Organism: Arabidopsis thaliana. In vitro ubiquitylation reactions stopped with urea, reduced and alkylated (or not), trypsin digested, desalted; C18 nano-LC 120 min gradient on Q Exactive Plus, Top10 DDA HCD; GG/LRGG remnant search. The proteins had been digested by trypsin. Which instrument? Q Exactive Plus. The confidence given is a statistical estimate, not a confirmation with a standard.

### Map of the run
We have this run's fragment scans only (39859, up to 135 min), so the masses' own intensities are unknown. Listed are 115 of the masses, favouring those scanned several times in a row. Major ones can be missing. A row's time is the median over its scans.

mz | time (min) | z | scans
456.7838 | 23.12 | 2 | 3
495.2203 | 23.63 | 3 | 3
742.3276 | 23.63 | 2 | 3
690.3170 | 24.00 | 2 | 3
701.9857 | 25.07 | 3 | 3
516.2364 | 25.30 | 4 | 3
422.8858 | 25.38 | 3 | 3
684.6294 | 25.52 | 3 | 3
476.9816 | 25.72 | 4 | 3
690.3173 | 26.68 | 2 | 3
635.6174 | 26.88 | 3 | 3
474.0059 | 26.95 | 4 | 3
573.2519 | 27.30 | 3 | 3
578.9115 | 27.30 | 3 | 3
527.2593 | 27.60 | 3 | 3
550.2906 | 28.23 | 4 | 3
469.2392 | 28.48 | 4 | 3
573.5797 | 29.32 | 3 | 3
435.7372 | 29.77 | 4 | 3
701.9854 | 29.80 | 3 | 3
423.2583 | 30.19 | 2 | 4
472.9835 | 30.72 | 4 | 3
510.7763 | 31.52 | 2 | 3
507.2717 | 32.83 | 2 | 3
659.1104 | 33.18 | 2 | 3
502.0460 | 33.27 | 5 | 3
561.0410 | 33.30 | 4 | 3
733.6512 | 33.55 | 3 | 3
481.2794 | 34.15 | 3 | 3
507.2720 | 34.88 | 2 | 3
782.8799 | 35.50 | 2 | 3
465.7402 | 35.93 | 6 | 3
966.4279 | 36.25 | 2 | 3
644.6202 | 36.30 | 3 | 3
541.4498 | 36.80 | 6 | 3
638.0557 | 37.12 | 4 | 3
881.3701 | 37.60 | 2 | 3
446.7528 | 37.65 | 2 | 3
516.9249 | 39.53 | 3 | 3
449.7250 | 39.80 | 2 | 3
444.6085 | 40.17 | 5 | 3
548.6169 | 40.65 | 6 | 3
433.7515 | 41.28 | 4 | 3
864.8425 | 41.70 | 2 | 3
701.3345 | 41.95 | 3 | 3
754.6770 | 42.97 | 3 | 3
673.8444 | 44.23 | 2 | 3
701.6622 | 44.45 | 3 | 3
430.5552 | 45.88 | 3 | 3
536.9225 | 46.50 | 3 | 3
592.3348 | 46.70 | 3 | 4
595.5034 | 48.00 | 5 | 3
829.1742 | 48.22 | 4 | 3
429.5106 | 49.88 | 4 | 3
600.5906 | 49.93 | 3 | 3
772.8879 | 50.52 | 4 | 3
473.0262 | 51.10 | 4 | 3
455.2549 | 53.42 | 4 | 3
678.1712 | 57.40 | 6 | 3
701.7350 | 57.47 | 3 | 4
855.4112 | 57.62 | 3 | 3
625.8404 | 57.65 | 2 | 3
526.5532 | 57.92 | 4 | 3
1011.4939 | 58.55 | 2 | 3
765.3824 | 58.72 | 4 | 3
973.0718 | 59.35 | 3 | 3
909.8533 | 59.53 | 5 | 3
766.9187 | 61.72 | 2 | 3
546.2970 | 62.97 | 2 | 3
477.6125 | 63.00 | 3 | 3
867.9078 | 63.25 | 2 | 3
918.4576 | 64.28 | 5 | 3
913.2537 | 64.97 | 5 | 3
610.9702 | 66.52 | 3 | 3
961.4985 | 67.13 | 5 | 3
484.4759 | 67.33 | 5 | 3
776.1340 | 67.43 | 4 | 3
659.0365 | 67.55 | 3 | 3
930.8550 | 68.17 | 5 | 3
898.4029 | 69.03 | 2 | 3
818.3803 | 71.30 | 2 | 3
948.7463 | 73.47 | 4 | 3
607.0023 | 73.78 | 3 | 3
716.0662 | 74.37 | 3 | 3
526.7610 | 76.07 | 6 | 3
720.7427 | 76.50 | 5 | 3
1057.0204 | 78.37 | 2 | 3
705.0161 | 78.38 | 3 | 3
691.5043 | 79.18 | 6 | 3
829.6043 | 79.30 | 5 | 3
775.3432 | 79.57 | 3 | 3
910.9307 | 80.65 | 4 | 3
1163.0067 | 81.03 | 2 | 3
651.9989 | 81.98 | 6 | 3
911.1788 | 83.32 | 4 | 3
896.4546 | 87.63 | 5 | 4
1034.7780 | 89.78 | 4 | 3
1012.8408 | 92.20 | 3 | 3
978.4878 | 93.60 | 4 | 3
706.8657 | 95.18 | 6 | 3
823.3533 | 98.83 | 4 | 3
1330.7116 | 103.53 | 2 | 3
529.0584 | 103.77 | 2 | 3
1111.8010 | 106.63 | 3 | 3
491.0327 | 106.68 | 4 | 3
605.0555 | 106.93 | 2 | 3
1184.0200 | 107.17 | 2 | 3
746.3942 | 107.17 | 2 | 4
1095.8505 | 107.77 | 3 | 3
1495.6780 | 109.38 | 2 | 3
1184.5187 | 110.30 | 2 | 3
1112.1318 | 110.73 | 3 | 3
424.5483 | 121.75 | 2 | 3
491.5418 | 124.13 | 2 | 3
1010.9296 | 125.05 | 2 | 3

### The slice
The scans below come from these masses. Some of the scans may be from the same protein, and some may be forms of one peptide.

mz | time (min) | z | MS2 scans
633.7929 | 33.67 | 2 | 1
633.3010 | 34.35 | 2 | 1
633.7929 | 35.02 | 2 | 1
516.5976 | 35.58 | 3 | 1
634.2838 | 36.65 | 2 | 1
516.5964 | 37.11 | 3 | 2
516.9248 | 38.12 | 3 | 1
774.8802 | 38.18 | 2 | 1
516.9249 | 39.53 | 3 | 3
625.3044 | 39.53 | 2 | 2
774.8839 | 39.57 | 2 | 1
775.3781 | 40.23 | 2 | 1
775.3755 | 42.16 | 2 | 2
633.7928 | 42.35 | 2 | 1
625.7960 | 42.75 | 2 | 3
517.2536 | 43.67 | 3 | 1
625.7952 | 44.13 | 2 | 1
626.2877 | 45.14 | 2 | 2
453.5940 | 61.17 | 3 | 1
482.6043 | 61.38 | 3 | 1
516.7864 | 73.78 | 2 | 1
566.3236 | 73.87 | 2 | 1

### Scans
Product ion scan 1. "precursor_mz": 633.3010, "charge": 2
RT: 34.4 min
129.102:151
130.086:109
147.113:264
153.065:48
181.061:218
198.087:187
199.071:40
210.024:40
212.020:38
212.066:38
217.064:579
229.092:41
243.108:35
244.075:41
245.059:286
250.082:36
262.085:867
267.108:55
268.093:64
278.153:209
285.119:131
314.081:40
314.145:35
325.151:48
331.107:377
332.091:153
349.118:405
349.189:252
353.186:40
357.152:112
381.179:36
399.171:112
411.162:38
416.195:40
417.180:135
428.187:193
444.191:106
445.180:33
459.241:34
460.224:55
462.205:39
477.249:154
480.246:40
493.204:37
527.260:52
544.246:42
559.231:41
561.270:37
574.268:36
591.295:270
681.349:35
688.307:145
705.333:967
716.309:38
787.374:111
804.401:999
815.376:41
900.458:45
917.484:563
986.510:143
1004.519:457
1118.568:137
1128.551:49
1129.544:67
Fragment assignments: y1-H2O 129.10, y1-NH3 130.09, y1 147.11, b2-CH4SO 198.09, NN internal 229.09, NQ internal 243.11, b2-H2O 244.08, b2-NH3 245.06, b2 262.09, y2 278.15, b3-CH4SO 285.12, NQA internal 314.15, b3-H2O 331.11, b3-NH3 332.09, b3 349.12, y3 349.19, NNQ internal 357.15, NNQA internal 428.19, b4-H2O 444.19, b4-NH3 445.18, y8 2+ 459.24, y4-NH3 460.22, b4 462.21, y4 477.25, b5-NH3 544.25, b5 561.27, y5-NH3 574.27, y5 591.30, y6-NH3 688.31, y6 705.33, y7-NH3 787.37, y7 804.40, y8-NH3 900.46, y8 917.48, y9-H2O 986.51, y9 1004.52, y10 1118.57
Likeliest peptide: M[Oxidation]NSLVNNQAMK
Probability: 0.99

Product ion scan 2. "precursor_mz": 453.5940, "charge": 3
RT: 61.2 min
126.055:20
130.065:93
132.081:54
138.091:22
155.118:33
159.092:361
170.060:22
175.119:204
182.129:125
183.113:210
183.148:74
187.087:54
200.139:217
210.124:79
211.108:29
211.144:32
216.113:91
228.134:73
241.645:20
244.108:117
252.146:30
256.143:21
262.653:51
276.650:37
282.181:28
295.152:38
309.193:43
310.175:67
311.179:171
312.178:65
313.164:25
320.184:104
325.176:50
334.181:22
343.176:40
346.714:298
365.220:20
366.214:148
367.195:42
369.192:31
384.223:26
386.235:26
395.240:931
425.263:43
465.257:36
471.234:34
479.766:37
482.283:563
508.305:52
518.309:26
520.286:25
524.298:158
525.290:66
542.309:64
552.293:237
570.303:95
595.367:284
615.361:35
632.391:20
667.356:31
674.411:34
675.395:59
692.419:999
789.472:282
Fragment assignments: imm(W) 159.09, y1 175.12, PI-CO internal 183.15, a2 200.14, b2-H2O 210.12, b2-NH3 211.11, PI internal 211.14, GW-CO internal 216.11, b2 228.13, y4 2+ 241.65, GW internal 244.11, y2-NH3 295.15, b3-H2O 309.19, b3-NH3 310.18, y2 312.18, VGW internal 343.18, y6 2+ 346.71, PPIG internal 365.22, b4-H2O 366.21, b4-NH3 367.20, b4 384.22, y7 2+ 395.24, y3 425.26, y4-NH3 465.26, y8-NH3 2+ 479.77, y4 482.28, PIGLH internal 518.31, a5 542.31, b5-H2O 552.29, b5 570.30, y5 595.37, PPIGLH internal 615.36, b6 667.36, y6-NH3 675.40, y6 692.42, y7 789.47
Likeliest peptide: QVVGWPPIGLHR
Probability: 0.99

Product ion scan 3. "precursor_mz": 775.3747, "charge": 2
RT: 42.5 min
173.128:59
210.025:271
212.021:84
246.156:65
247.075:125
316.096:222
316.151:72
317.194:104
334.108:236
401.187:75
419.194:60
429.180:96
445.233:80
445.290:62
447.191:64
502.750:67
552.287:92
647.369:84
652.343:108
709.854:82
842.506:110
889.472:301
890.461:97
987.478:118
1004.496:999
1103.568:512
Fragment assignments: y2 246.16, b2 247.08, b3-H2O 316.10, N[Deamidated]SL internal 316.15, y3 317.19, b3 334.11, a4 419.19, b4-H2O 429.18, y8 2+ 445.23, y4 445.29, b4 447.19, y9 2+ 502.75, y10 2+ 552.29, y6 647.37, y12 2+ 652.34, y13 2+ 709.85, y8 889.47, y9-NH3 987.48, y9 1004.50, y10 1103.57
Likeliest peptide: MN[Deamidated]SLVN[Deamidated]NQAMKAAR
Probability: 0.95

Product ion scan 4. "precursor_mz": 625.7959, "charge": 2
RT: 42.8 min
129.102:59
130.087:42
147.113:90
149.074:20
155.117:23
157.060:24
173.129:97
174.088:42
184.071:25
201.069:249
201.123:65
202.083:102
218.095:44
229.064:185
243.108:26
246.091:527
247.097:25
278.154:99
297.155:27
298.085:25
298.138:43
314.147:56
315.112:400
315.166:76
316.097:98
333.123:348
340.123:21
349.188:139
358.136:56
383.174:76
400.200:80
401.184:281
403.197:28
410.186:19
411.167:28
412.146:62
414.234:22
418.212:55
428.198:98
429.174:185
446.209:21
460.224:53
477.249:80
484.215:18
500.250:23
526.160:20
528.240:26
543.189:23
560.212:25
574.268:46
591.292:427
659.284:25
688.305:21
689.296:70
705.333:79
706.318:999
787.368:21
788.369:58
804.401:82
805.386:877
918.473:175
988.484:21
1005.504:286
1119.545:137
Compared with scan 1, the neutral mass is about 15.01 Da lighter. Shared peaks include scan 1's y1, y2, y3, y4 and y5.
Fragment assignments: y1-H2O 129.10, y1-NH3 130.09, y1 147.11, SL-CO internal 173.13, NS-CO internal 174.09, NS-H2O internal 184.07, SL internal 201.12, NS internal 202.08, a2 218.10, b2-NH3 229.06, NQ internal 243.11, b2 246.09, y2 278.15, NSL-H2O internal 297.16, NQA internal 314.15, b3-H2O 315.11, NSL internal 315.17, b3-NH3 316.10, b3 333.12, y3 349.19, N[Deamidated]NQ internal 358.14, y7 2+ 403.20, NSLV internal 414.23, a4 418.21, b4-H2O 428.20, N[Deamidated]NQA internal 429.17, b4 446.21, y4-NH3 460.22, y4 477.25, y5-NH3 574.27, y5 591.29, y6-NH3 689.30, y6 706.32, y7 805.39, y8 918.47, y9-NH3 988.48, y9 1005.50, y10 1119.55
Likeliest peptide: MNSLVN[Deamidated]NQAMK
Probability: 0.95

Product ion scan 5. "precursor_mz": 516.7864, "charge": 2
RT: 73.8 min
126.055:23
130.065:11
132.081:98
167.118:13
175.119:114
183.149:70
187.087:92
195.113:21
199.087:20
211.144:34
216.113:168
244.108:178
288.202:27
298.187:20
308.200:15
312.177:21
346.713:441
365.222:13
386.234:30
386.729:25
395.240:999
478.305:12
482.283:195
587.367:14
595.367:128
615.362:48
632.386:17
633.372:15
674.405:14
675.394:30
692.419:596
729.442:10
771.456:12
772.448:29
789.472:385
Against scan 2, the neutral mass is about 326.20 Da lighter. Shared peaks include scan 2's y1, y2, y4, y5, y6, y6 2+, y7 and y7 2+. Moved by the same mass: scan 2's b5 to 244.11 (b2 here).
Fragment assignments: PP-CO internal 167.12, y1 175.12, PI-CO internal 183.15, PP internal 195.11, PI internal 211.14, a2 216.11, b2 244.11, y5 2+ 298.19, y2 312.18, y6 2+ 346.71, y7-NH3 2+ 386.73, y7 2+ 395.24, PPIGL internal 478.31, y4 482.28, y5 595.37, PPIGLH internal 615.36, y6-NH3 675.39, y6 692.42, y7-NH3 772.45, y7 789.47
Likeliest peptide: GWPPIGLHR
Probability: 0.90

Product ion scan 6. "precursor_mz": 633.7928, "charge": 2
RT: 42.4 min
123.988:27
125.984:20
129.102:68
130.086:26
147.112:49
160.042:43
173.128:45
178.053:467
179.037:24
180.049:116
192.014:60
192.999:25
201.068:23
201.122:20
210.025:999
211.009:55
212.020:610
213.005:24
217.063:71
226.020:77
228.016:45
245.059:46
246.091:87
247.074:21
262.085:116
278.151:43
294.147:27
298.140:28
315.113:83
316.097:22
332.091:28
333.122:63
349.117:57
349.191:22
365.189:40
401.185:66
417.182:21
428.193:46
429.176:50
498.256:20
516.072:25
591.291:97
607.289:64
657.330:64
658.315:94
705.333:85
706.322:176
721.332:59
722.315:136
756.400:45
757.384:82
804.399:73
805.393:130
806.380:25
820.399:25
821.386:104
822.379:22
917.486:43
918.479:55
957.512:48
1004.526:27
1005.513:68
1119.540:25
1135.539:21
Relative to scan 1, the neutral mass is about 0.98 Da heavier. Recurring here: that scan's b2, b3, y1, y2, y3 and y5. Moved by the same mass: scan 1's y6 to 706.32, y7 to 805.39, y8 to 918.48, y9 to 1005.51, y10 to 1119.54.
Fragment assignments: y1-H2O 129.10, y1-NH3 130.09, y1 147.11, b2-NH3 245.06, b2 262.09, y2 278.15, b3-NH3 332.09, b3 349.12, y3 349.19, y5 591.29, y6 706.32, y7 805.39, y8 918.48, y9 1005.51, y10 1119.54
Likeliest peptide: M[Oxidation]NSLVN[Deamidated]NQAMK
Probability: 0.95

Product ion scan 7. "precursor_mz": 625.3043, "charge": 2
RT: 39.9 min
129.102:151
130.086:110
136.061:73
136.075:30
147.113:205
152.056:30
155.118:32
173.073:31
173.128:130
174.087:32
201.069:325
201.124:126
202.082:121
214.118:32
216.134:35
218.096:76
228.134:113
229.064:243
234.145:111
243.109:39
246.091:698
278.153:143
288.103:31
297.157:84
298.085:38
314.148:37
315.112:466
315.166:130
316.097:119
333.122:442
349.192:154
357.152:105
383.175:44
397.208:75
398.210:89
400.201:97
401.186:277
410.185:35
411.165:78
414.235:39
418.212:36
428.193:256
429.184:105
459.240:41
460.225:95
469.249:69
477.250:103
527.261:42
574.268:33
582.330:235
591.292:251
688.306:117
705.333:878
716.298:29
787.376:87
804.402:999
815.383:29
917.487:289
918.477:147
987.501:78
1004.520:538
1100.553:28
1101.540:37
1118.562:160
Against scan 4, this peptide measures about 0.98 Da lighter. The peaks in common include that scan's b2, b3, y1, y2, y3, y4 and y5. Moved by the same mass: that scan's y6 to 705.33, y7 to 804.40, y8 to 917.49, y9 to 1004.52, y10 to 1118.56.
Fragment assignments: y1-H2O 129.10, y1-NH3 130.09, y1 147.11, SL-CO internal 173.13, NS-CO internal 174.09, SL internal 201.12, NS internal 202.08, VN internal 214.12, a2 218.10, b2-NH3 229.06, NQ internal 243.11, b2 246.09, y2 278.15, NSL-H2O internal 297.16, NQA internal 314.15, b3-H2O 315.11, NSL internal 315.17, b3-NH3 316.10, b3 333.12, y3 349.19, NNQ internal 357.15, NSLV internal 414.24, b4-H2O 428.19, b4-NH3 429.18, y4-H2O 459.24, y4-NH3 460.23, y4 477.25, b5-H2O 527.26, y5-NH3 574.27, y5 591.29, y6-NH3 688.31, y6 705.33, y7-NH3 787.38, y7 804.40, y8 917.49, y9-NH3 987.50, y9 1004.52, y10-H2O 1100.55, y10-NH3 1101.54, y10 1118.56
Likeliest peptide: MNSLVNNQAMK
Probability: 0.99

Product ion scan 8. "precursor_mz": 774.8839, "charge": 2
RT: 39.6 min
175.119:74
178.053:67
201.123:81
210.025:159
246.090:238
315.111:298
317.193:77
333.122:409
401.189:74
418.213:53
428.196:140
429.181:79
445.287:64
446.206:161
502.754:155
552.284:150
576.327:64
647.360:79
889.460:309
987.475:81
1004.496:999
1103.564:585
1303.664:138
Relative to scan 3, the neutral mass is about 0.98 Da lighter. Shared peaks include scan 3's y3, y4, y6, y8, y9, y9 2+, y10 and y10 2+. Shifted by that mass: scan 3's b2 to 246.09, b3 to 333.12, b4 to 446.21.
Fragment assignments: y1 175.12, SL internal 201.12, b2 246.09, b3-H2O 315.11, y3 317.19, b3 333.12, a4 418.21, b4-H2O 428.20, b4-NH3 429.18, y4 445.29, b4 446.21, y9 2+ 502.75, y10 2+ 552.28, y5 576.33, y6 647.36, y8 889.46, y9-NH3 987.48, y9 1004.50, y10 1103.56, y12 1303.66
Likeliest peptide: MNSLVN[Deamidated]NQAMKAAR
Probability: 0.95

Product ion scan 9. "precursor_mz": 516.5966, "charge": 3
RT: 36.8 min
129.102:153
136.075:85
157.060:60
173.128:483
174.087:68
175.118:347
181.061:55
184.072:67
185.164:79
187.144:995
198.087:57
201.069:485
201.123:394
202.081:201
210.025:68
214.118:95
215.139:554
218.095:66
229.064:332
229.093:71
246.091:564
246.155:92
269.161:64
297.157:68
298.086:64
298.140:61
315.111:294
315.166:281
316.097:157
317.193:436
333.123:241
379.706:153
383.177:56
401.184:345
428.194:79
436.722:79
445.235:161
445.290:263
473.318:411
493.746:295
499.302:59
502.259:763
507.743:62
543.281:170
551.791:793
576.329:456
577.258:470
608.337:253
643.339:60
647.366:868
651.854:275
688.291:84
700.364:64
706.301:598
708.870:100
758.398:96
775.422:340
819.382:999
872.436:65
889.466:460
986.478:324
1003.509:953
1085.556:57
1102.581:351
Compared with scan 8, this peptide measures about 0.99 Da lighter. The peaks in common include that scan's b2, b3, y1, y3, y4, y5, y6 and y8. Shifted by that mass, divided by the ion's charge: that scan's y9 to 1003.51, y9 2+ to 502.26, y10 to 1102.58, y10 2+ to 551.79.
Fragment assignments: SL-CO internal 173.13, NS-CO internal 174.09, y1 175.12, NS-H2O internal 184.07, SL internal 201.12, NS internal 202.08, VN internal 214.12, a2 218.10, b2-NH3 229.06, NN internal 229.09, b2 246.09, y2 246.16, NSL-H2O internal 297.16, b3-H2O 315.11, NSL internal 315.17, b3-NH3 316.10, y3 317.19, b3 333.12, y7-NH3 2+ 379.71, b4-H2O 428.19, y8-NH3 2+ 436.72, y8 2+ 445.24, y4 445.29, y9-NH3 2+ 493.75, y9 2+ 502.26, y10-NH3 2+ 543.28, y10 2+ 551.79, y5 576.33, y11 2+ 608.34, y12-NH3 2+ 643.34, y6 647.37, y12 2+ 651.85, y13-NH3 2+ 700.36, y13 2+ 708.87, y7-NH3 758.40, y7 775.42, y8-NH3 872.44, y8 889.47, y9-NH3 986.48, y9 1003.51, y10-NH3 1085.56, y10 1102.58
Likeliest peptide: MNSLVNNQAMKAAR
Probability: 0.99

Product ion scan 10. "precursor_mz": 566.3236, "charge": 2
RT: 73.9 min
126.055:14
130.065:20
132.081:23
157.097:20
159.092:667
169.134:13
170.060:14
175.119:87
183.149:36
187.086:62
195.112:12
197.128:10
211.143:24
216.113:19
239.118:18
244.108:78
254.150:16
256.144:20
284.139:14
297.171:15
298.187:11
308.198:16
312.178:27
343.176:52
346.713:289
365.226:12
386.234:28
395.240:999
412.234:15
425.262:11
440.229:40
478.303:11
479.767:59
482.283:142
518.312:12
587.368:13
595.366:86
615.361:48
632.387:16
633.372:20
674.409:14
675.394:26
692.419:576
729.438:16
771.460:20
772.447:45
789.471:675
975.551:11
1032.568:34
Relative to scan 5, the neutral mass is about 99.07 Da heavier. Shared peaks include that scan's y2, y4, y5, y5 2+, y6, y6 2+, y7 and y7 2+. Moved by the same mass: that scan's b2 to 343.18 (b3 here).
Fragment assignments: b2 157.10, imm(W) 159.09, y1 175.12, PI-CO internal 183.15, PP internal 195.11, PI internal 211.14, GW-CO internal 216.11, GW internal 244.11, WP-CO internal 256.14, WP internal 284.14, y5 2+ 298.19, PPI internal 308.20, y2 312.18, b3 343.18, y6 2+ 346.71, y7 2+ 395.24, a4 412.23, y3 425.26, b4 440.23, PPIGL internal 478.30, y8-NH3 2+ 479.77, y4 482.28, y5 595.37, PPIGLH internal 615.36, y6-NH3 675.39, y6 692.42, y7-NH3 772.45, y7 789.47, y8 975.55, y9 1032.57
Likeliest peptide: VGWPPIGLHR
Probability: 0.99

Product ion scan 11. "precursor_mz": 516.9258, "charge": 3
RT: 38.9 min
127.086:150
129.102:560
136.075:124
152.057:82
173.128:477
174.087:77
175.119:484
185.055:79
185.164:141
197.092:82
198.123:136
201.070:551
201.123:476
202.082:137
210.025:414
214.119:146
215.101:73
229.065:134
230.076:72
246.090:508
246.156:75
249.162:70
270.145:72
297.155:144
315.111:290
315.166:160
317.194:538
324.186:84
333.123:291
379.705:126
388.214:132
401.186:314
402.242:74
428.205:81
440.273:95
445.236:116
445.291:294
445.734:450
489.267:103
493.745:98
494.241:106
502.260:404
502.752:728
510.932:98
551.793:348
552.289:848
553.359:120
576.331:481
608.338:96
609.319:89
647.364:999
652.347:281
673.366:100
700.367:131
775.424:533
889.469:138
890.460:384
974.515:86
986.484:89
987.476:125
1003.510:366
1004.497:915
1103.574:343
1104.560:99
Same neutral mass as scan 8, in a different charge state. A modification may sit on another residue here, which would move the fragments between the two sites. Shared peaks include scan 8's y3, y4, y5, y6, y9, y9 2+, y10 and y10 2+.
Fragment assignments: SL-CO internal 173.13, NS-CO internal 174.09, y1 175.12, SL internal 201.12, NS internal 202.08, VN internal 214.12, b2-NH3 229.07, NN[Deamidated] internal 230.08, b2 246.09, y2 246.16, NSL-H2O internal 297.16, b3-H2O 315.11, NSL internal 315.17, y3 317.19, y6 2+ 324.19, b3 333.12, y7-NH3 2+ 379.71, y7 2+ 388.21, b4-H2O 428.21, y4 445.29, y8 2+ 445.73, y9-NH3 2+ 494.24, y9 2+ 502.75, p-H2O 3+ 510.93, y10 2+ 552.29, y5 576.33, y6 647.36, y12 2+ 652.35, y13-H2O 2+ 700.37, y7 775.42, y8 890.46, y9-NH3 987.48, y9 1004.50, y10 1103.57
Likeliest peptide: MNSLVNN[Deamidated]QAMKAAR
Probability: 0.60
Other candidates: MNSLVN[Deamidated]NQAMKAAR, 0.40
The site of the modification is ambiguous.

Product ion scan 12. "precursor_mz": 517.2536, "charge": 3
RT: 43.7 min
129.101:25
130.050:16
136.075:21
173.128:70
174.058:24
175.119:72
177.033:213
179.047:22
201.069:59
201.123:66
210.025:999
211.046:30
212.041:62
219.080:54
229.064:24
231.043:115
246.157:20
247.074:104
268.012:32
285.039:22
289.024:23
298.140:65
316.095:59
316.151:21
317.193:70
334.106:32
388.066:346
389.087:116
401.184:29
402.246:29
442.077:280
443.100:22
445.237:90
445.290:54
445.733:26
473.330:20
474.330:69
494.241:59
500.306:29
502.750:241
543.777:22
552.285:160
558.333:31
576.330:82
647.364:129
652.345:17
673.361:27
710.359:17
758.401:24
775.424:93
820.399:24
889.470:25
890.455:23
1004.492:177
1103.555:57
The same neutral mass as scan 3, in a different charge state. Recurring here: scan 3's y6, y8, y8 2+, y9, y9 2+, y10, y10 2+ and y12 2+.
Fragment assignments: y1 175.12, a2 219.08, b2-H2O 229.06, y2 246.16, b2 247.07, N[Deamidated]SL-H2O internal 298.14, b3-H2O 316.10, N[Deamidated]SL internal 316.15, y3 317.19, b3 334.11, y8 2+ 445.24, y4 445.29, y9-NH3 2+ 494.24, y9 2+ 502.75, y10-NH3 2+ 543.78, y10 2+ 552.29, y5 576.33, y6 647.36, y12 2+ 652.35, y7-NH3 758.40, y7 775.42, y8 889.47, y9 1004.49, y10 1103.56
Likeliest peptide: MN[Deamidated]SLVN[Deamidated]NQAMKAAR
Probability: 0.70
Other candidates: MN[Deamidated]SLVNN[Deamidated]QAMKAAR, 0.30
The site of the modification is ambiguous.

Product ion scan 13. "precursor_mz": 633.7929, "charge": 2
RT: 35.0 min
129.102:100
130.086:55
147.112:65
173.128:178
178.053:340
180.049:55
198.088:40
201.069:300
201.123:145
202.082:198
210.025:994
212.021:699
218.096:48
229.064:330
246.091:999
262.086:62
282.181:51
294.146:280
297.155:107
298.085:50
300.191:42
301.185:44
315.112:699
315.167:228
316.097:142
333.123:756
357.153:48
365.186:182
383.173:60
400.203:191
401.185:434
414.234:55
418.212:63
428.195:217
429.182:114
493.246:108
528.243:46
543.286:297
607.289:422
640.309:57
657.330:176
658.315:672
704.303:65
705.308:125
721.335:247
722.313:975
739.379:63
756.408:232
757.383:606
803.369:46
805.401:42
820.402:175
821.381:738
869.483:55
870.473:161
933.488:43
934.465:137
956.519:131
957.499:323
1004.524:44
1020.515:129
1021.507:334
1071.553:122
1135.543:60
Against scan 4, the neutral mass is about 15.99 Da heavier. Recurring here: scan 4's b2, b3 and y1. Shifted by that mass: scan 4's y2 to 294.15, y3 to 365.19, y4 to 493.25, y5 to 607.29, y6 to 722.31.
Fragment assignments: y1-H2O 129.10, y1-NH3 130.09, y1 147.11, SL-CO internal 173.13, SL internal 201.12, NS internal 202.08, a2 218.10, b2-NH3 229.06, b2 246.09, SLV-H2O internal 282.18, y2 294.15, NSL-H2O internal 297.16, SLV internal 300.19, y3-CH4SO 301.19, b3-H2O 315.11, NSL internal 315.17, b3-NH3 316.10, b3 333.12, y3 365.19, NSLV internal 414.23, b4-H2O 428.20, b4-NH3 429.18, y4 493.25, b5-NH3 528.24, y5-CH4SO 543.29, y5 607.29, y6-CH4SO 658.32, y6 722.31, y7-CH4SO 757.38, y7 821.38, y8-CH4SO 870.47, y8 934.47, y9-CH4SO 957.50, y9 1021.51, y10 1135.54
Likeliest peptide: MNSLVN[Deamidated]NQAM[Oxidation]K
Probability: 0.95

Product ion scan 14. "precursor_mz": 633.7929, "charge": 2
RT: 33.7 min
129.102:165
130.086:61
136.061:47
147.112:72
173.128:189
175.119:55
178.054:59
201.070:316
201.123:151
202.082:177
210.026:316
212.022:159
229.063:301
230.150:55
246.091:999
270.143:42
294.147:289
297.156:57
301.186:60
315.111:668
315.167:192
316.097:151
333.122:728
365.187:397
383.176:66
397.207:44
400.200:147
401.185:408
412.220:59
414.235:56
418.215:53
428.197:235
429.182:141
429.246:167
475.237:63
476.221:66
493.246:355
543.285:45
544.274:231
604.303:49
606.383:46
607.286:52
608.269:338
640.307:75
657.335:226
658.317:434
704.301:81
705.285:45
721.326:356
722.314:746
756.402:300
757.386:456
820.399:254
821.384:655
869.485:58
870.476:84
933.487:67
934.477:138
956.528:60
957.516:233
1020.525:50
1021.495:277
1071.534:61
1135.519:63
The same precursor as scan 13. A modification may sit on another residue here, which would move the fragments between the two sites. Recurring here: that scan's y2, y3, y4, y6, y7, y8, y9 and y10.
Fragment assignments: y1-H2O 129.10, y1-NH3 130.09, y1 147.11, SL-CO internal 173.13, SL internal 201.12, NS internal 202.08, b2-NH3 229.06, y2-CH4SO 230.15, b2 246.09, y2 294.15, NSL-H2O internal 297.16, y3-CH4SO 301.19, b3-H2O 315.11, NSL internal 315.17, b3-NH3 316.10, b3 333.12, y3 365.19, NSLV internal 414.24, b4-H2O 428.20, b4-NH3 429.18, y4-CH4SO 429.25, y4-NH3 476.22, y4 493.25, y5-CH4SO 544.27, y5 608.27, y6-CH4SO 658.32, y6-NH3 705.29, y6 722.31, y7-CH4SO 757.39, y7 821.38, y8 934.48, y9 1021.50, y10 1135.52
Likeliest peptide: MNSLVNN[Deamidated]QAM[Oxidation]K
Probability: 0.85
Other candidates: MNSLVN[Deamidated]NQAM[Oxidation]K, 0.10
The site of the modification is ambiguous.

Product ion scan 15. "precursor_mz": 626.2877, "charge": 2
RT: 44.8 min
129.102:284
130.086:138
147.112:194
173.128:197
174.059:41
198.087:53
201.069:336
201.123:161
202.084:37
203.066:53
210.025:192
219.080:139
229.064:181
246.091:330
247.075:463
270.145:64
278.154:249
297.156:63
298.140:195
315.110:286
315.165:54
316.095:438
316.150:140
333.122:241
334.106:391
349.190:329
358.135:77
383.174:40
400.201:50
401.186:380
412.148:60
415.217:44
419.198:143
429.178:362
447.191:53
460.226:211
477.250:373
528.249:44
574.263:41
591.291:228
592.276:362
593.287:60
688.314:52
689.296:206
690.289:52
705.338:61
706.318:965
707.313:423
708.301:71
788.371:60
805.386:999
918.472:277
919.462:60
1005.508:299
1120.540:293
Against scan 4, the neutral mass is about 0.98 Da heavier. Recurring here: scan 4's y2, y3, y4, y5, y6, y7, y8 and y9. Shifted by that mass: scan 4's b2 to 247.08, b3 to 334.11, b4 to 447.19, y10 to 1120.54.
Fragment assignments: y1-H2O 129.10, y1-NH3 130.09, y1 147.11, SL-CO internal 173.13, SL internal 201.12, N[Deamidated]S internal 203.07, a2 219.08, b2-H2O 229.06, b2 247.08, y2 278.15, N[Deamidated]SL-H2O internal 298.14, b3-H2O 316.10, N[Deamidated]SL internal 316.15, b3 334.11, y3 349.19, N[Deamidated]NQ internal 358.14, N[Deamidated]SLV internal 415.22, a4 419.20, b4-H2O 429.18, b4 447.19, y4-NH3 460.23, y4 477.25, b5-H2O 528.25, y5-NH3 574.26, y5 591.29, y6-NH3 689.30, y6 706.32, y7 805.39, y8 918.47, y9 1005.51, y10 1120.54
Likeliest peptide: MN[Deamidated]SLVN[Deamidated]NQAMK
Probability: 0.50
Other candidates: MN[Deamidated]SLVNN[Deamidated]QAMK, 0.45
The site of the modification is ambiguous.

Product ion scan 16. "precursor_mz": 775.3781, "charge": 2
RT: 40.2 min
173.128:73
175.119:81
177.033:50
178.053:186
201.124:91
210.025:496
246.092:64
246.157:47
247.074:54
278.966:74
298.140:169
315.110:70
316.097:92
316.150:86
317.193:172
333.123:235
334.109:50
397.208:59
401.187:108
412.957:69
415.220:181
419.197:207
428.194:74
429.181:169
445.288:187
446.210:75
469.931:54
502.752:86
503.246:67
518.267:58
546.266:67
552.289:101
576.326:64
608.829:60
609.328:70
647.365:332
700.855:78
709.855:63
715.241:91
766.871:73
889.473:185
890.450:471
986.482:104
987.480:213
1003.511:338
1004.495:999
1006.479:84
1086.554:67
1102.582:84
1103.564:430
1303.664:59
Same precursor as scan 3, but 2 min earlier. The peaks in common include scan 3's y4, y6, y8, y9, y9 2+, y10, y10 2+ and y13 2+.
Fragment assignments: SL-CO internal 173.13, y1 175.12, SL internal 201.12, y2 246.16, b2 247.07, N[Deamidated]SL-H2O internal 298.14, b3-H2O 316.10, N[Deamidated]SL internal 316.15, y3 317.19, b3 334.11, N[Deamidated]SLV internal 415.22, b4-H2O 429.18, y4 445.29, y9 2+ 502.75, a5 518.27, b5 546.27, y10 2+ 552.29, y5 576.33, y11 2+ 608.83, y11 2+ isotope 609.33, y6 647.37, y13-H2O 2+ 700.86, y13 2+ 709.86, p-NH3 2+ 766.87, y8 889.47, y9-NH3 987.48, y9 1004.50, y10-NH3 1086.55, y10 1103.56, y12 1303.66
Likeliest peptide: MN[Deamidated]SLVN[Deamidated]NQAMKAAR
Probability: 0.50
Other candidates: MN[Deamidated]SLVNN[Deamidated]QAMKAAR, 0.30; MN[Deamidated]SLVNNQ[Deamidated]AMKAAR, 0.10
The site of the modification is ambiguous.

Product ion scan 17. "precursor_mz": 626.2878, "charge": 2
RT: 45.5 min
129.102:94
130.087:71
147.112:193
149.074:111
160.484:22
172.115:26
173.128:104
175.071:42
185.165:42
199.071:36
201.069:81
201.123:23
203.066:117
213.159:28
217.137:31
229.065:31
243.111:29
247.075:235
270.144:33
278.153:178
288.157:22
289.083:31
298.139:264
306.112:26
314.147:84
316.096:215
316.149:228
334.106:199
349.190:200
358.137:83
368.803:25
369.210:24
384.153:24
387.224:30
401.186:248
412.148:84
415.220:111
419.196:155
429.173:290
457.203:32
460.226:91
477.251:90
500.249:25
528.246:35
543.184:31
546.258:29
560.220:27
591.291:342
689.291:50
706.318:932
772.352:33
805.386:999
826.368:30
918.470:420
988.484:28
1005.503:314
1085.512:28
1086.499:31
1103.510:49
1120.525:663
Relative to scan 4, this peptide measures about 0.98 Da heavier. Recurring here: scan 4's y2, y3, y4, y5, y6, y7, y8 and y9. Shifted by that mass: scan 4's b2 to 247.08, b3 to 334.11, y10 to 1120.53.
Fragment assignments: y1-H2O 129.10, y1-NH3 130.09, y1 147.11, SL-CO internal 173.13, N[Deamidated]S-CO internal 175.07, LV-CO internal 185.17, SL internal 201.12, N[Deamidated]S internal 203.07, LV internal 213.16, b2-H2O 229.07, b2 247.08, y2 278.15, N[Deamidated]SL-H2O internal 298.14, a3 306.11, NQA internal 314.15, b3-H2O 316.10, N[Deamidated]SL internal 316.15, b3 334.11, y3 349.19, N[Deamidated]NQ internal 358.14, N[Deamidated]SLV internal 415.22, N[Deamidated]NQA internal 429.17, VN[Deamidated]NQ internal 457.20, y4-NH3 460.23, y4 477.25, b5-H2O 528.25, b5 546.26, y5 591.29, y6-NH3 689.29, y6 706.32, y7 805.39, y8 918.47, y9-NH3 988.48, y9 1005.50, y10-NH3 1103.51, y10 1120.53
Likeliest peptide: MN[Deamidated]SLVN[Deamidated]NQAMK
Probability: 0.95

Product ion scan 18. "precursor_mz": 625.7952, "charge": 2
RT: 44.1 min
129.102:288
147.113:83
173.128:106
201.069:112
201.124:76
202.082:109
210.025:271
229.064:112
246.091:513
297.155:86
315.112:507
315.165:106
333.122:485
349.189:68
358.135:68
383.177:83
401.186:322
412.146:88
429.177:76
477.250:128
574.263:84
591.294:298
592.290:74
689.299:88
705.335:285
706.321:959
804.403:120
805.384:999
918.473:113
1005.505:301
Same precursor as scan 4. Shared peaks include that scan's y1, y3, y4, y5, y6, y7, y8 and y9.
Fragment assignments: y1-H2O 129.10, y1 147.11, SL-CO internal 173.13, SL internal 201.12, NS internal 202.08, b2-NH3 229.06, b2 246.09, NSL-H2O internal 297.16, b3-H2O 315.11, NSL internal 315.17, b3 333.12, y3 349.19, N[Deamidated]NQ internal 358.14, b4-NH3 429.18, y4 477.25, y5-NH3 574.26, y5 591.29, y6-NH3 689.30, y6 706.32, y7 805.38, y8 918.47, y9 1005.51
Likeliest peptide: MNSLVN[Deamidated]NQAMK
Probability: 0.95
Other candidates: MNSLVNN[Deamidated]QAMK, 0.05
The site of the modification is ambiguous.

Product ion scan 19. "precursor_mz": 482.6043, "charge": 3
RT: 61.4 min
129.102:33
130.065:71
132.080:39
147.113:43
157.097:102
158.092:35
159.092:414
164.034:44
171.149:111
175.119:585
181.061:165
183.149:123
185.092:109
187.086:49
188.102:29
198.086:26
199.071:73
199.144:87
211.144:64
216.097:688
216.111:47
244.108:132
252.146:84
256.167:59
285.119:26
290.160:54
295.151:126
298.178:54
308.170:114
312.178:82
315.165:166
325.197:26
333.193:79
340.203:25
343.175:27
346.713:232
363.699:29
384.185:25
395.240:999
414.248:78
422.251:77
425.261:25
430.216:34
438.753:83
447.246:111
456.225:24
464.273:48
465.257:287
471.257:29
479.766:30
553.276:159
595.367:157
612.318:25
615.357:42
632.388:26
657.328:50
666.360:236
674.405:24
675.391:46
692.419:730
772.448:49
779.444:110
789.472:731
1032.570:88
Relative to scan 2, the neutral mass is about 87.03 Da heavier. Shared peaks include that scan's y1, y2, y3, y5, y6, y6 2+, y7 and y7 2+. Moved by the same mass: that scan's b2 to 315.17 (b3 here), b4 to 471.26 (b5 here), b5 to 657.33 (b6 here).
Fragment assignments: VG-CO internal 129.10, VG internal 157.10, y1-NH3 158.09, imm(W) 159.09, VV-CO internal 171.15, y1 175.12, PI-CO internal 183.15, a2 188.10, b2-H2O 198.09, b2-NH3 199.07, VV internal 199.14, PI internal 211.14, b2 216.10, GW-CO internal 216.11, GW internal 244.11, VVG internal 256.17, y2-NH3 295.15, GLH internal 308.17, y2 312.18, b3 315.17, VGW internal 343.18, y6 2+ 346.71, y7 2+ 395.24, y3 425.26, y4-H2O 464.27, y4-NH3 465.26, b5 471.26, y8-NH3 2+ 479.77, y5 595.37, PPIGLH internal 615.36, b6 657.33, y6-NH3 675.39, y6 692.42, y7-NH3 772.45, y7 789.47, y9 1032.57
Likeliest peptide: SQVVGWPPIGLHR
Probability: 0.99

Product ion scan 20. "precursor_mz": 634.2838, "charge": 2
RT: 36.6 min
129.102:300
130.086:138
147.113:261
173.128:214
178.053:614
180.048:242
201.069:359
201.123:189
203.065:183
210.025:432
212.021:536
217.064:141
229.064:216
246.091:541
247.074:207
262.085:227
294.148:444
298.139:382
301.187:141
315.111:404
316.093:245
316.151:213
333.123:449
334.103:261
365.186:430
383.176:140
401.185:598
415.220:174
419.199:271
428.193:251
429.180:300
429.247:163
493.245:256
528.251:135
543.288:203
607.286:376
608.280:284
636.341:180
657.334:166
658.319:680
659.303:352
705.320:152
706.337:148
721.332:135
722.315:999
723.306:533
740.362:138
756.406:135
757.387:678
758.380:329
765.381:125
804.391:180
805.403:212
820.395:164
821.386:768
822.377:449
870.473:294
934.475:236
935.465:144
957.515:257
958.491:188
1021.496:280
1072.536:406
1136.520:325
Relative to scan 13, the neutral mass is about 0.98 Da heavier. The peaks in common include scan 13's y2, y3, y4, y5, y6, y7, y8 and y9. Shifted by that mass: scan 13's b2 to 247.07, b3 to 334.10, y10 to 1136.52.
Fragment assignments: y1-H2O 129.10, y1-NH3 130.09, y1 147.11, b2-H2O 229.06, b2 247.07, y2 294.15, N[Deamidated]SL-H2O internal 298.14, y3-CH4SO 301.19, b3-H2O 316.09, N[Deamidated]SL internal 316.15, b3 334.10, y3 365.19, N[Deamidated]SLV internal 415.22, b4-H2O 429.18, y4-CH4SO 429.25, y4 493.25, b5-H2O 528.25, y5-CH4SO 543.29, y5 607.29, y6-CH4SO 658.32, y6 722.32, y7-CH4SO 757.39, y7 821.39, y8-CH4SO 870.47, y8 934.48, y9 1021.50, y10 1136.52
Likeliest peptide: MN[Deamidated]SLVN[Deamidated]NQAM[Oxidation]K
Probability: 0.55
Other candidates: MN[Deamidated]SLVNN[Deamidated]QAM[Oxidation]K, 0.10; MNSLVN[Deamidated]NQAM[Oxidation]K isolated at M+1, 0.10; MNSLVN[Deamidated]N[Deamidated]QAM[Oxidation]K, 0.05; none of these, 0.20

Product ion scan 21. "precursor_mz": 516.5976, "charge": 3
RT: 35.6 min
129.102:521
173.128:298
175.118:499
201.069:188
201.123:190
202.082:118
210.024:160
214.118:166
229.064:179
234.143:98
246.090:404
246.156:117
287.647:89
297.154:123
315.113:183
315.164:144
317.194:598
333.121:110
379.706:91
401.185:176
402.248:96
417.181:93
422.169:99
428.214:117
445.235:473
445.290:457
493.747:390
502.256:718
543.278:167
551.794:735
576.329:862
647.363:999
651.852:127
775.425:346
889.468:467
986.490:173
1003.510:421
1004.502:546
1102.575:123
Same precursor as scan 9. Shared peaks include that scan's y7, y8, y8 2+, y9, y9 2+, y10, y10 2+ and y12 2+.
Fragment assignments: SL-CO internal 173.13, y1 175.12, SL internal 201.12, NS internal 202.08, VN internal 214.12, b2-NH3 229.06, b2 246.09, y2 246.16, NSL-H2O internal 297.15, b3-H2O 315.11, NSL internal 315.16, y3 317.19, b3 333.12, y7-NH3 2+ 379.71, y8 2+ 445.24, y4 445.29, y9-NH3 2+ 493.75, y9 2+ 502.26, y10-NH3 2+ 543.28, y10 2+ 551.79, y5 576.33, y6 647.36, y12 2+ 651.85, y7 775.43, y8 889.47, y9-NH3 986.49, y9 1003.51, y10 1102.58
Likeliest peptide: MNSLVNNQAMKAAR
Probability: 0.99

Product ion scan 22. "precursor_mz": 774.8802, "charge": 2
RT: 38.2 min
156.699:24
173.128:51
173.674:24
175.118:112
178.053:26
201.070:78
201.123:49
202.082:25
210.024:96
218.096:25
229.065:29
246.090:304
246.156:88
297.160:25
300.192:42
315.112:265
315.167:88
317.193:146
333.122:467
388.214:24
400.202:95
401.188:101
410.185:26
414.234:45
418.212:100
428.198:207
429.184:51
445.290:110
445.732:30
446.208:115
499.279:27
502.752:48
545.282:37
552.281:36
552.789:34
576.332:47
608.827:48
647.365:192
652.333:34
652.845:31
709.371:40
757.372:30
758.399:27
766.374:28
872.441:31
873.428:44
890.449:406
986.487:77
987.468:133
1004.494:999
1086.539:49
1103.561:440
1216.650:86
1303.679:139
The same precursor as scan 8. A modification may sit on another residue here, which would move the fragments between the two sites. The peaks in common include scan 8's y4, y5, y6, y9, y9 2+, y10, y10 2+ and y12.
Fragment assignments: SL-CO internal 173.13, y1 175.12, SL internal 201.12, NS internal 202.08, a2 218.10, b2-NH3 229.07, b2 246.09, y2 246.16, SLV internal 300.19, b3-H2O 315.11, NSL internal 315.17, y3 317.19, b3 333.12, y7 2+ 388.21, NSLV internal 414.23, a4 418.21, b4-H2O 428.20, b4-NH3 429.18, y4 445.29, y8 2+ 445.73, b4 446.21, y9 2+ 502.75, b5 545.28, y10 2+ 552.28, y5 576.33, y11 2+ 608.83, y6 647.37, y12 2+ 652.33, y13 2+ 709.37, y7-NH3 758.40, p-NH3 2+ 766.37, y8-NH3 873.43, y8 890.45, y9-NH3 987.47, y9 1004.49, y10-NH3 1086.54, y10 1103.56, y11 1216.65, y12 1303.68
Likeliest peptide: MNSLVNN[Deamidated]QAMKAAR
Probability: 0.90
Other candidates: MNSLVNNQ[Deamidated]AMKAAR, 0.05
The site of the modification is ambiguous.

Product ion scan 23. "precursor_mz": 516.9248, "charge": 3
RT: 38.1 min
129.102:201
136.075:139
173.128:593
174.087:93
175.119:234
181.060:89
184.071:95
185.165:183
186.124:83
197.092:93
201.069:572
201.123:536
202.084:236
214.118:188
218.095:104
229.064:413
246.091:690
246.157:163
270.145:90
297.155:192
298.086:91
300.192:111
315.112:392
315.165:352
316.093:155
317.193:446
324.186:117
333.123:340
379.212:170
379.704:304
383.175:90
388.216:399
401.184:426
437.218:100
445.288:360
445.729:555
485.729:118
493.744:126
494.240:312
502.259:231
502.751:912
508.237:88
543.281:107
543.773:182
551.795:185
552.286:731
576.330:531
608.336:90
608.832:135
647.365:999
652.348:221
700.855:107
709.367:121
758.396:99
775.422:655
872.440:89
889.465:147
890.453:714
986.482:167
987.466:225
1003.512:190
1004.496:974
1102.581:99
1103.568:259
Same neutral mass as scan 8, at another charge. A modification may sit on another residue here, which would move the fragments between the two sites. The peaks in common include that scan's y3, y4, y5, y6, y9, y9 2+, y10 and y10 2+.
Fragment assignments: SL-CO internal 173.13, NS-CO internal 174.09, y1 175.12, NS-H2O internal 184.07, VN-CO internal 186.12, SL internal 201.12, NS internal 202.08, VN internal 214.12, a2 218.10, b2-NH3 229.06, b2 246.09, y2 246.16, NSL-H2O internal 297.16, SLV internal 300.19, b3-H2O 315.11, NSL internal 315.17, b3-NH3 316.09, y3 317.19, y6 2+ 324.19, b3 333.12, y7-NH3 2+ 379.70, y7 2+ 388.22, y8-NH3 2+ 437.22, y4 445.29, y8 2+ 445.73, y9-NH3 2+ 494.24, y9 2+ 502.75, y10-NH3 2+ 543.77, y10 2+ 552.29, y5 576.33, y11 2+ 608.83, y6 647.37, y12 2+ 652.35, y13-NH3 2+ 700.86, y13 2+ 709.37, y7-NH3 758.40, y7 775.42, y8 890.45, y9-NH3 987.47, y9 1004.50, y10 1103.57
Likeliest peptide: MNSLVNN[Deamidated]QAMKAAR
Probability: 0.95
Other candidates: MNSLVN[Deamidated]NQAMKAAR, 0.05
The site of the modification is ambiguous.

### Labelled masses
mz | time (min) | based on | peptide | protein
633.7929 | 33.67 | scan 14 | MNSLVNN[Deamidated]QAM[Oxidation]K (site uncertain) | IAA12
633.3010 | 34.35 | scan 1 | M[Oxidation]NSLVNNQAMK | IAA12
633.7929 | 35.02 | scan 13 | MNSLVN[Deamidated]NQAM[Oxidation]K | IAA12
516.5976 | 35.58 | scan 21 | MNSLVNNQAMKAAR | IAA12
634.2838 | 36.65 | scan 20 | MN[Deamidated]SLVN[Deamidated]NQAM[Oxidation]K (modification uncertain) | IAA12
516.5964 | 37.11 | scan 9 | MNSLVNNQAMKAAR | IAA12
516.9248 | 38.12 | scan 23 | MNSLVNN[Deamidated]QAMKAAR (site uncertain) | IAA12
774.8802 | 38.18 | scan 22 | MNSLVNN[Deamidated]QAMKAAR (site uncertain) | IAA12
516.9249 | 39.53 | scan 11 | MNSLVNN[Deamidated]QAMKAAR (site uncertain) | IAA12
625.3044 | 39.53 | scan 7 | MNSLVNNQAMK | IAA12
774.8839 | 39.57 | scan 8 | MNSLVN[Deamidated]NQAMKAAR | IAA12
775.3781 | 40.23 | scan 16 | MN[Deamidated]SLVN[Deamidated]NQAMKAAR (site uncertain) | IAA12
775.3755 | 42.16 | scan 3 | MN[Deamidated]SLVN[Deamidated]NQAMKAAR | IAA12
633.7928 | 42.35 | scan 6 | M[Oxidation]NSLVN[Deamidated]NQAMK | IAA12
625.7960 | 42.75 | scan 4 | MNSLVN[Deamidated]NQAMK | IAA12
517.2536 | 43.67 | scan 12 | MN[Deamidated]SLVN[Deamidated]NQAMKAAR (site uncertain) | IAA12
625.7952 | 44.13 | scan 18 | MNSLVN[Deamidated]NQAMK (site uncertain) | IAA12
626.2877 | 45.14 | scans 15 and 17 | MN[Deamidated]SLVN[Deamidated]NQAMK | IAA12
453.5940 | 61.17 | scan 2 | QVVGWPPIGLHR | IAA12
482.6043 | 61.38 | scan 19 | SQVVGWPPIGLHR | IAA12
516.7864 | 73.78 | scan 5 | GWPPIGLHR | IAA12
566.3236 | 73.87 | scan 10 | VGWPPIGLHR | IAA12

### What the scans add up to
- Scans 1, 2, 3, 4, 5, 6, 7, 8, 9, 10, 11, 12, 13, 14, 15, 16, 17, 18, 19, 20, 21, 22 and 23: 6 peptides of Auxin-responsive protein IAA12 (IAA12, Q38830). These scans cover residues 68-94 of its 239 residues.